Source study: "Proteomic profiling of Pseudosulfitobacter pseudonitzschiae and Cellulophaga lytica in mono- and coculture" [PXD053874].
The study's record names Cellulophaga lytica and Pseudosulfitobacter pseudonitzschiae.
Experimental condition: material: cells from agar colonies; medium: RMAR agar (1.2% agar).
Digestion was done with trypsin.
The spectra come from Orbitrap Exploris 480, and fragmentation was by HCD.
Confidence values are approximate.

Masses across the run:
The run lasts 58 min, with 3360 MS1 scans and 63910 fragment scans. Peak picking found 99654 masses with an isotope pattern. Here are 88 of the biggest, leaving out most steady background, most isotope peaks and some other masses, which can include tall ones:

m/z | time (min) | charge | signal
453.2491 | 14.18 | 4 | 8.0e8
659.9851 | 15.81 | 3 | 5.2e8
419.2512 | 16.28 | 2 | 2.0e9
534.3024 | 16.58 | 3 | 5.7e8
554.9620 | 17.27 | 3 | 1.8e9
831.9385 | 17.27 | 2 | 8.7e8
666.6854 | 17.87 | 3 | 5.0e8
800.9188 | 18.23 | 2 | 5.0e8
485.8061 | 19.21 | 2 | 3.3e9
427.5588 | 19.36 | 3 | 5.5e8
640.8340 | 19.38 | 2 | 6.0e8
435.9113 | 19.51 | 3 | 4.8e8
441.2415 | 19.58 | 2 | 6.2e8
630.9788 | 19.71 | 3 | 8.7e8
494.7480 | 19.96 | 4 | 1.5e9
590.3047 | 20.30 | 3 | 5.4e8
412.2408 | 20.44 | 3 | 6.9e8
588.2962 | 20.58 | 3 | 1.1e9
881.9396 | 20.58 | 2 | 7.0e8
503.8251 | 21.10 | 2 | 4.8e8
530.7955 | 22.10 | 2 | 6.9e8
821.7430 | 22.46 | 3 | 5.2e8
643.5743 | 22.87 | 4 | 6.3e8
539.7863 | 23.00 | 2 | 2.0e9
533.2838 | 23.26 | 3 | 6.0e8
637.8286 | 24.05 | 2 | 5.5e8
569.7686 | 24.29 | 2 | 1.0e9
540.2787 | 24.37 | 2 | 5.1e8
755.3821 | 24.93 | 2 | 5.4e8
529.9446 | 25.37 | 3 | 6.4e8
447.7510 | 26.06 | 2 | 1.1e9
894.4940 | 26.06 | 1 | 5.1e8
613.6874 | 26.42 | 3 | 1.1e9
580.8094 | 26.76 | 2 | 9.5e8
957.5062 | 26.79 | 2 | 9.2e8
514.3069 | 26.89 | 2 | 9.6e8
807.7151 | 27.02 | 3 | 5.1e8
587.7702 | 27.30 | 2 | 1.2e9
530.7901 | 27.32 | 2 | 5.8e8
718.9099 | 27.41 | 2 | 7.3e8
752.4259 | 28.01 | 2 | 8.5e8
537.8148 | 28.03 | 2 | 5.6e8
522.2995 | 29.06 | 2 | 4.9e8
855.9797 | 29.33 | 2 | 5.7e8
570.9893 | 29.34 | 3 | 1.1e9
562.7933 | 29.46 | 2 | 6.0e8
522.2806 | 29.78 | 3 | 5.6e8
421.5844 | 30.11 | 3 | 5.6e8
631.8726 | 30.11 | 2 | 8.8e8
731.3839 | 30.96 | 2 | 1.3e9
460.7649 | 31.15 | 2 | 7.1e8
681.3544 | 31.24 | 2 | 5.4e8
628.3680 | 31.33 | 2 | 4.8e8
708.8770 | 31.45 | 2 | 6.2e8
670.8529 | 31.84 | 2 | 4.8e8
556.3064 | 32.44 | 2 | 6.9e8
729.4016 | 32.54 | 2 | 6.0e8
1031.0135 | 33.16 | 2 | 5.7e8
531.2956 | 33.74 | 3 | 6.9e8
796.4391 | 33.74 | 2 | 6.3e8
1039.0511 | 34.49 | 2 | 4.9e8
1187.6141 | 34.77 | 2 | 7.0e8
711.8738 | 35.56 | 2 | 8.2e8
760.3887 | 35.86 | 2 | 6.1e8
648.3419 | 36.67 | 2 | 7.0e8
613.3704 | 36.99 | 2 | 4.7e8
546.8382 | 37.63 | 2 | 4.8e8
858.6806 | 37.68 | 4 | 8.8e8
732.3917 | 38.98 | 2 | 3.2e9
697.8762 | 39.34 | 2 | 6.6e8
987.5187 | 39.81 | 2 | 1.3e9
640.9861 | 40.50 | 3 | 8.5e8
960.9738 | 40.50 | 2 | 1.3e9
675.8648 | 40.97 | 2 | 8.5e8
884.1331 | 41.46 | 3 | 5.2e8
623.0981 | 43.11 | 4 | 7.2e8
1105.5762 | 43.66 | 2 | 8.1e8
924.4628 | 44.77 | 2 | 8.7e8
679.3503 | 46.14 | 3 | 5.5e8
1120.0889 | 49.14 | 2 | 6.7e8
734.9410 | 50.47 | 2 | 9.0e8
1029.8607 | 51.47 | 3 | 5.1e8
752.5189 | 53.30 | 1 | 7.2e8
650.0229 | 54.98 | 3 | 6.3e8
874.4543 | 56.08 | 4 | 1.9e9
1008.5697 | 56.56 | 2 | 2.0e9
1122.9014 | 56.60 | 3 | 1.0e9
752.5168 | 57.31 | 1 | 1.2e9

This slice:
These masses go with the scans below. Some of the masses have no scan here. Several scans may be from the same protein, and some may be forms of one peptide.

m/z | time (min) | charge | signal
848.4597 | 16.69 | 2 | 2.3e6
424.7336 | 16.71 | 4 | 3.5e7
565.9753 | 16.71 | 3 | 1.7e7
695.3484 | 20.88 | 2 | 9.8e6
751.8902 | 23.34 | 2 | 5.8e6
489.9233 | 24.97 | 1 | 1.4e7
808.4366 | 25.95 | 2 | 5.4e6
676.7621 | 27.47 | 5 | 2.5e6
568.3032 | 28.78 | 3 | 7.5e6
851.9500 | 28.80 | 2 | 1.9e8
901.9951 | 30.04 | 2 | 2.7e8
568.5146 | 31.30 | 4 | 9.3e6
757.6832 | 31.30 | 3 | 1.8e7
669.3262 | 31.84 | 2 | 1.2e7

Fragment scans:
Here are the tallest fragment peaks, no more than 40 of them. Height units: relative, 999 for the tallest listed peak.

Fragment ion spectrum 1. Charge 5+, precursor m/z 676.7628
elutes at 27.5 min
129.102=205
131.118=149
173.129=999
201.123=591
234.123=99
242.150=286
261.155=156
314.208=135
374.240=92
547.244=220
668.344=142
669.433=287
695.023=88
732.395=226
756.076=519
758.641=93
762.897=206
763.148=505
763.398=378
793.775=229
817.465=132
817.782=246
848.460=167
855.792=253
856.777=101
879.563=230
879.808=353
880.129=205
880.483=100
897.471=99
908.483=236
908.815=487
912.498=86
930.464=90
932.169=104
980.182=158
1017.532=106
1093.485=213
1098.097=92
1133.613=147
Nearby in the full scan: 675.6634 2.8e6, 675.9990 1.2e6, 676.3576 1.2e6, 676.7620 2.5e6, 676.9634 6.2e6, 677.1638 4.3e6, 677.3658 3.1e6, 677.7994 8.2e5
Peptide: SIIQGSASADAIALEEKHGAHNYHPLPVVLNK
How sure: 99%
Peaks accounted for: 173.129 is a2, 201.123 is b2, 756.076 is y20(3+), 908.815 is y25(3+)+i, 669.433 is y6, 242.150 is internal IQ, 855.792 is y23(3+), 908.483 is y25(3+), 879.563 is y8, 793.775 is y21(3+), 732.395 is y19(3+), 129.102 is y1-18, 848.460 is y15(2+), 980.182 is y28(3+), 261.155 is y2, 1133.613 is y20(2+), 314.208 is b3, 932.169 is y26(3+), 1098.097 is y19(2+), 374.240 is y3, 930.464 is b10, 912.498 is y16(2+)

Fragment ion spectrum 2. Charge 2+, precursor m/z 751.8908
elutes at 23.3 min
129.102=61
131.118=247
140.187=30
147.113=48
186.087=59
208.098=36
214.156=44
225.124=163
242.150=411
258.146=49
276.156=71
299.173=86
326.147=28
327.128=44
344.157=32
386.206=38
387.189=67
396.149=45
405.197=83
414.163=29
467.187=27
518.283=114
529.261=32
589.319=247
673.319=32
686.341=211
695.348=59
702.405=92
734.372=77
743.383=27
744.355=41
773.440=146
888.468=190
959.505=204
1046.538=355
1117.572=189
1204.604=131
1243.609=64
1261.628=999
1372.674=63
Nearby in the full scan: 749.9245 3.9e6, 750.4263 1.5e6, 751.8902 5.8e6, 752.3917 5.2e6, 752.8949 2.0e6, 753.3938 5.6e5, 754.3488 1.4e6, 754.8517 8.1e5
Peptide: IQGSASADAIALEEK
How sure: 99%
Peaks accounted for: 1261.628 is y13, 242.150 is b2, 1046.538 is y10, 589.319 is y5, 686.341 is y14-18(2+), 959.505 is y9, 888.468 is y8, 1117.572 is y11, 225.124 is b2-17, 773.440 is y7, 1204.604 is y12, 518.283 is y4, 702.405 is y6, 299.173 is b3, 405.197 is y3, 276.156 is y2, 387.189 is y3-18, 1243.609 is y13-18, 1372.674 is y14-17, 129.102 is y1-18, 186.087 is internal QG, 695.348 is y14(2+), 258.146 is y2-18, 147.113 is y1, 214.156 is a2, 386.206 is b4, 344.157 is internal QGSA, 743.383 is p-17(2+)

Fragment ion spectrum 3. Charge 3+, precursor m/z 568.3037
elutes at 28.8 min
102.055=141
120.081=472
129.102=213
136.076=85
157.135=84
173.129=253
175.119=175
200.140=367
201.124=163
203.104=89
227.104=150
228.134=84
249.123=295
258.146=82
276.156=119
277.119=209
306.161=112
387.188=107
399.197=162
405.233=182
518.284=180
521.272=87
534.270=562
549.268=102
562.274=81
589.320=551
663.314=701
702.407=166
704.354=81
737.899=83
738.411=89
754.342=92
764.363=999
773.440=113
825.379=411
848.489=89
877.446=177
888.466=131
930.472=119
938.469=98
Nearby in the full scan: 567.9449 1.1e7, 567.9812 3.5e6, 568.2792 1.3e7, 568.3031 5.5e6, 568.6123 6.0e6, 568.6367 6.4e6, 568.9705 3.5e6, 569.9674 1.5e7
Against scan 2, the neutral mass is about 200.12 Da heavier. Recurring here: scan 2's y2, y4, y5, y6, y7 and y8.
Peptide: SIIQGSASADAIALEEK
How sure: 99%
Peaks accounted for: 589.320 is y5, 173.129 is a2, 129.102 is y1-18, 518.284 is y4, 702.407 is y6, 201.124 is b2, 102.055 is imm(E), 888.466 is y8, 276.156 is y2, 773.440 is y7, 387.188 is y3-18, 203.104 is y3(2+), 258.146 is y2-18
Another precursor seems to contribute: FEAKDYALTEEVMR (3+, m/z 567.95): 175.119 is y1, 277.119 is b2, 306.161 is y2, 534.270 is y4, 663.314 is y5, 754.342 is b6, 764.363 is y6, 825.379 is b7, 877.446 is y7, 938.469 is b8

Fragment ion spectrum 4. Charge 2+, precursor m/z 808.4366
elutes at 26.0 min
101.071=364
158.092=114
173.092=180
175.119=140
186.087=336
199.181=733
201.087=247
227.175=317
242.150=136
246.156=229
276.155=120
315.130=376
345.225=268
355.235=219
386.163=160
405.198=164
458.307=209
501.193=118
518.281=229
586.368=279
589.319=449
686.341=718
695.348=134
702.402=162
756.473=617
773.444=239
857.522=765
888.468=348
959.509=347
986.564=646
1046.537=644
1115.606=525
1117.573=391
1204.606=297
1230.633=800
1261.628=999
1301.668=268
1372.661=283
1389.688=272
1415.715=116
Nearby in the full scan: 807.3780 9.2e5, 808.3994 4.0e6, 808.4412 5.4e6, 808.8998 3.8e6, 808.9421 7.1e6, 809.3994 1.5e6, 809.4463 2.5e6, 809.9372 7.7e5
Against scan 3, this peptide measures about 87.03 Da lighter. Recurring here: scan 3's y2, y4, y5, y6, y7 and y8.
Peptide: IIQGSASADAIALEEK
How sure: 99%
Peaks accounted for: 1261.628 is y13, 199.181 is a2, 686.341 is y14-18(2+), 1046.537 is y10, 589.319 is y5, 1117.573 is y11, 101.071 is imm(Q), 888.468 is y8, 959.509 is y9, 186.087 is internal QG, 227.175 is b2, 1204.606 is y12, 1372.661 is y14-17, 1389.688 is y14, 773.444 is y7, 518.281 is y4, 355.235 is b3, 405.198 is y3, 702.402 is y6, 242.150 is internal IQ, 695.348 is y14(2+), 276.155 is y2, 158.092 is internal QG-28

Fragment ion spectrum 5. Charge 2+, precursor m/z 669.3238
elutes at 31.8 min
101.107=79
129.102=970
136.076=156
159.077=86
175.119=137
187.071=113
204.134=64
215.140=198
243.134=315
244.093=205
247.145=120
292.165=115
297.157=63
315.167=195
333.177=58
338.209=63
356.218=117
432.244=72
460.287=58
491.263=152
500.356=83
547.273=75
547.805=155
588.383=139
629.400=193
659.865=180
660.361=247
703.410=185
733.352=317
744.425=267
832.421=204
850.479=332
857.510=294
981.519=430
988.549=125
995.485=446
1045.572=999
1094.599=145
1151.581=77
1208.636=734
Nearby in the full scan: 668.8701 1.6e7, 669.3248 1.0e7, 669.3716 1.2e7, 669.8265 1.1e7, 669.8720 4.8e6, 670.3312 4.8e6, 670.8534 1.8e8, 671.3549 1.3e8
Peptide: GEGVYVWDVEGK
How sure: 99%
Peaks accounted for: 129.102 is y1-18, 995.485 is y8, 733.352 is y6, 244.093 is b3, 832.421 is y7, 315.167 is y3-18, 136.076 is imm(Y), 187.071 is b2, 159.077 is a2, 101.107 is imm(K), 1151.581 is y10, 547.273 is y5, 432.244 is y4, 204.134 is y2, 333.177 is y3

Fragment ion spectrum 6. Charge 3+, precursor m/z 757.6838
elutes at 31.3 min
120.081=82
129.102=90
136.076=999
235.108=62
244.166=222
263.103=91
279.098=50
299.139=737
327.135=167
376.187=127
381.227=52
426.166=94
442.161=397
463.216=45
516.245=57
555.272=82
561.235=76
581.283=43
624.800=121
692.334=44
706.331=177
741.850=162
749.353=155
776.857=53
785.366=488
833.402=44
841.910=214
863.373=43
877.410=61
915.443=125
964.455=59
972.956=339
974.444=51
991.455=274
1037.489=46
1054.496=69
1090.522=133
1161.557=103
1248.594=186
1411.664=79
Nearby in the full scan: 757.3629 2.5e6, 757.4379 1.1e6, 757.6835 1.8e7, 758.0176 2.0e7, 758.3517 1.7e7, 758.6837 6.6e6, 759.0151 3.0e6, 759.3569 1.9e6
Peptide: YYDFLSAYSAVNQGHC[+71.0371]HPK
How sure: 90%
Peaks accounted for: 136.076 is imm(Y), 299.139 is a2, 785.366 is y14(2+), 442.161 is b3, 972.956 is y17(2+), 991.455 is y8, 244.166 is y2, 841.910 is y15(2+), 1248.594 is y11, 706.331 is y12(2+), 327.135 is b2, 741.850 is y13(2+), 749.353 is y6, 1090.522 is y9, 376.187 is internal DFL, 915.443 is y16(2+), 624.800 is y11(2+), 1161.557 is y10, 426.166 is internal YDF, 263.103 is internal DF, 129.102 is y1-18, 555.272 is y4, 120.081 is imm(F), 1411.664 is y12, 1054.496 is y18(2+), 235.108 is internal AY, 877.410 is y7, 776.857 is y14-17(2+), 381.227 is y3, 279.098 is internal YD, 463.216 is internal DFLS, 692.334 is y5, 833.402 is y15-17(2+), 581.283 is y10(2+)

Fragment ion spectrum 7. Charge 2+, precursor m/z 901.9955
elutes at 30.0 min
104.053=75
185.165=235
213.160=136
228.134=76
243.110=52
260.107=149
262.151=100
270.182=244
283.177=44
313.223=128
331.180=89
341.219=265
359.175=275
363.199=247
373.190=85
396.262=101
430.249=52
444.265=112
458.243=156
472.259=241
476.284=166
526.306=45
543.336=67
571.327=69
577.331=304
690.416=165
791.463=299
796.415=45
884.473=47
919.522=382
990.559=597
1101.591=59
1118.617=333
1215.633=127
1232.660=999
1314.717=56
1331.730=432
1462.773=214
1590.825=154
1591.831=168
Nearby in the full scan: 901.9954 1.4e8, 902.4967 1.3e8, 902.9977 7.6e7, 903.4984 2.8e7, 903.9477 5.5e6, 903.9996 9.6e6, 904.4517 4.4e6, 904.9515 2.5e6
Peptide: IVGAMVNQAQTLTLTSR
How sure: 99%
Peaks accounted for: 1232.660 is y11, 990.559 is y9, 1331.730 is y12, 919.522 is y8, 1118.617 is y10, 577.331 is y5, 791.463 is y7, 359.175 is internal VGAM, 341.219 is b4, 363.199 is y3, 270.182 is b3, 472.259 is b5, 185.165 is a2, 1462.773 is y13, 1591.831 is y15+i, 476.284 is y4, 690.416 is y6, 1590.825 is y15, 260.107 is internal GAM, 213.160 is b2, 313.223 is a4, 1215.633 is y11-17, 444.265 is a5, 262.151 is y2, 228.134 is internal VGA, 104.053 is imm(M), 571.327 is b6, 543.336 is a6, 1101.591 is y10-17, 243.110 is internal NQ, 884.473 is b9

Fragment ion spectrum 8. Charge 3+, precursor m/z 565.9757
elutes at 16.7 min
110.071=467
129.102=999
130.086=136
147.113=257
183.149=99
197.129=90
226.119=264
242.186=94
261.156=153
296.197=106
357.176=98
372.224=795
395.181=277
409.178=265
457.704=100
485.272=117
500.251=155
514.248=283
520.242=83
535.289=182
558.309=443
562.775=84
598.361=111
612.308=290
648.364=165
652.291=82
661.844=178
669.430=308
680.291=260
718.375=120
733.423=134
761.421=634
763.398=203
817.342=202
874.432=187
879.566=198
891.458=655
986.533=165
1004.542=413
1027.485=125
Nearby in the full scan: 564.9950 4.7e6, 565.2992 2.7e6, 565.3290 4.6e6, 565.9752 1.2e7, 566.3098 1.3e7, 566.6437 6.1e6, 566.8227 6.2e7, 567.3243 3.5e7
Relative to scan 1, the neutral mass is about 1683.87 Da lighter. The peaks in common include scan 1's y2, y6 and y8.
Peptide: HGAHNYHPLPVVLNK
How sure: 99%
Peaks accounted for: 129.102 is y1-18, 110.071 is imm(H), 669.430 is y6, 612.308 is b11(2+), 514.248 is b9(2+), 409.178 is b7(2+), 680.291 is b6, 147.113 is y1, 817.342 is b7, 879.566 is y8, 661.844 is b12(2+), 261.156 is y2, 130.086 is y1-17, 1027.485 is b9, 296.197 is internal PVV, 457.704 is b8(2+), 562.775 is b10(2+), 652.291 is a6
Another precursor seems to contribute: KIQDLYPQK (2+, m/z 566.82): 242.186 is b2, 372.224 is y3, 485.272 is b4, 535.289 is y4, 761.421 is b6, 763.398 is y6, 891.458 is y7, 986.533 is b8, 1004.542 is y8

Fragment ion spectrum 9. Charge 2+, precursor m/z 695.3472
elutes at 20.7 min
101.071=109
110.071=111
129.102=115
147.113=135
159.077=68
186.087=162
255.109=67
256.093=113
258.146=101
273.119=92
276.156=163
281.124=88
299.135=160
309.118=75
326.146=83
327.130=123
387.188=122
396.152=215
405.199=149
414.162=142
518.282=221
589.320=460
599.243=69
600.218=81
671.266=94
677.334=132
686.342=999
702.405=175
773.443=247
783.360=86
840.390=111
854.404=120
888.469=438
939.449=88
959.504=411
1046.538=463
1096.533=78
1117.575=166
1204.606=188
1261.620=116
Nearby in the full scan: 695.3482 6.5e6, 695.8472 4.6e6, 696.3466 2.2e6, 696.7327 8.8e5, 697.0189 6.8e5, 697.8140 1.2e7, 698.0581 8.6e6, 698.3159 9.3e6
Compared with scan 2, the neutral mass is about 113.09 Da lighter. Recurring here: scan 2's y6, y7, y8, y9, y10, y11, y12 and y13. Shifted by that mass: that scan's b3 to 186.087 (b2 here), b4 to 273.119 (b3 here).
Peptide: QGSASADAIALEEK
How sure: 99%
Peaks accounted for: 686.342 is p-18(2+), 1046.538 is y10, 589.320 is y5, 888.469 is y8, 959.504 is y9, 773.443 is y7, 518.282 is y4, 1204.606 is y12, 702.405 is y6, 1117.575 is y11, 276.156 is y2, 186.087 is b2, 405.199 is y3, 414.162 is b5-17, 147.113 is y1, 327.130 is b4-17, 387.188 is y3-18, 854.404 is b10-18, 1261.620 is y13, 129.102 is y1-18, 256.093 is b3-17, 101.071 is a1, 258.146 is y2-18, 671.266 is b8-17, 273.119 is b3, 783.360 is b9-18, 326.146 is b4-18, 1096.533 is b12-18, 599.243 is b7-18, 159.077 is internal SA, 255.109 is b3-18

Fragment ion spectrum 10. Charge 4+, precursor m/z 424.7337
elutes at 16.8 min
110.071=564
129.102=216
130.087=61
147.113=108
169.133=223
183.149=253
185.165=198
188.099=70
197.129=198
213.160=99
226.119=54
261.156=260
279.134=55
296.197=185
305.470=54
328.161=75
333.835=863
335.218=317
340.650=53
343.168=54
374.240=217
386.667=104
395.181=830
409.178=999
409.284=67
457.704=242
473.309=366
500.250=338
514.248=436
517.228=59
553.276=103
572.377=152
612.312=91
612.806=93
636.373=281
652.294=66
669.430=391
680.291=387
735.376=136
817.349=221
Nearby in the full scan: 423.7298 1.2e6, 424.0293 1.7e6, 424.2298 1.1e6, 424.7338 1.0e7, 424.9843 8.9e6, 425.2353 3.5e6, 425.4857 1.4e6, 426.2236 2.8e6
The same neutral mass as scan 8, in a different charge state and at about the same time. Shared peaks include scan 8's b7, b7(2+), b8(2+), b9(2+), b11(2+), y1, y2 and y6.
Peptide: HGAHNYHPLPVVLNK
How sure: 99%
Peaks accounted for: 409.178 is b7(2+), 110.071 is imm(H), 514.248 is b9(2+), 669.430 is y6, 680.291 is b6, 473.309 is y4, 335.218 is y6(2+), 261.156 is y2, 457.704 is b8(2+), 169.133 is internal PV-28, 817.349 is b7, 374.240 is y3, 129.102 is y1-18, 185.165 is internal VL-28, 197.129 is internal PV, 296.197 is internal PVV, 572.377 is y5, 147.113 is y1, 213.160 is internal VL, 612.312 is b11(2+), 409.284 is internal LPVV, 652.294 is a6, 130.087 is y1-17, 517.228 is b5, 343.168 is b9(3+), 305.470 is b8(3+), 340.650 is b6(2+)

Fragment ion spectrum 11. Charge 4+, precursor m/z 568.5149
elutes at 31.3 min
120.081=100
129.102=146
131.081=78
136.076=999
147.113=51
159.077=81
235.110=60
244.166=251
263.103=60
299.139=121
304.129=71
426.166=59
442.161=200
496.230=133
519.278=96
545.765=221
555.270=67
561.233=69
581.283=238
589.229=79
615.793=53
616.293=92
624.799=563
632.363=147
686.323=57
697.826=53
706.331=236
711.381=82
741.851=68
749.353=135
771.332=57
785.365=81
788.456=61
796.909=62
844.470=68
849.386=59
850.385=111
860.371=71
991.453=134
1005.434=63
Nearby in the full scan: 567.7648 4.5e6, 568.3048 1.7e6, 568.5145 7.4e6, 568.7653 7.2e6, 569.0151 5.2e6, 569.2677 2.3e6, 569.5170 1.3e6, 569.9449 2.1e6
Same neutral mass as scan 6, at another charge and at about the same time. Shared peaks include that scan's y4, y6, y8, y10(2+), y11(2+), y12(2+), y13(2+) and y14(2+).
Peptide: YYDFLSAYSAVNQGHC[+71.0371]HPK
How sure: 90%
Peaks accounted for: 136.076 is imm(Y), 624.799 is y11(2+), 244.166 is y2, 581.283 is y10(2+), 706.331 is y12(2+), 545.765 is y9(2+), 442.161 is b3, 129.102 is y1-18, 749.353 is y6, 991.453 is y8, 496.230 is y8(2+), 299.139 is a2, 120.081 is imm(F), 159.077 is internal SA, 785.365 is y14(2+), 589.229 is b4, 131.081 is internal SA-28, 561.233 is a4, 741.851 is y13(2+), 555.270 is y4, 1005.434 is b8-18, 263.103 is internal DF, 235.110 is internal AY, 426.166 is internal YDF, 771.332 is b6-18, 615.793 is y11-18(2+), 147.113 is y1

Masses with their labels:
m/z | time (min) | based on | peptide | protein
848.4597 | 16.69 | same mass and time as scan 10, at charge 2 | HGAHNYHPLPVVLNK | ornithine aminotransferase (F0RH27)
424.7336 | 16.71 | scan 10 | HGAHNYHPLPVVLNK | ornithine aminotransferase (F0RH27)
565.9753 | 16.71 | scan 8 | HGAHNYHPLPVVLNK | ornithine aminotransferase (F0RH27)
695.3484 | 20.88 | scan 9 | QGSASADAIALEEK | ornithine aminotransferase (F0RH27)
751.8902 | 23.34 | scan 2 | IQGSASADAIALEEK | ornithine aminotransferase (F0RH27)
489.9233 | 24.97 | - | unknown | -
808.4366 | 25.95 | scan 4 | IIQGSASADAIALEEK | ornithine aminotransferase (F0RH27)
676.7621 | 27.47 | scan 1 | SIIQGSASADAIALEEKHGAHNYHPLPVVLNK | ornithine aminotransferase (F0RH27)
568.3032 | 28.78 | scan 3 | SIIQGSASADAIALEEK | ornithine aminotransferase (F0RH27)
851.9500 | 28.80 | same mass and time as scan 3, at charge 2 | SIIQGSASADAIALEEK | ornithine aminotransferase (F0RH27)
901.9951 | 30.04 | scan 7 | IVGAMVNQAQTLTLTSR | ornithine aminotransferase (F0RH27)
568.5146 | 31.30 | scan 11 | YYDFLSAYSAVNQGHC[+71.0371]HPK | ornithine aminotransferase (F0RH27)
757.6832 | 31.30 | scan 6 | YYDFLSAYSAVNQGHC[+71.0371]HPK | ornithine aminotransferase (F0RH27)
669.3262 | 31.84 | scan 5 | GEGVYVWDVEGK | ornithine aminotransferase (F0RH27)

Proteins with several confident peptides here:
- Scans 1, 2, 3, 4, 5, 6, 7, 8, 9, 10 and 11: 9 peptides of ornithine aminotransferase (Celly_0230, F0RH27). These scans cover residues 2-45 and 47-82 of its 426 residues.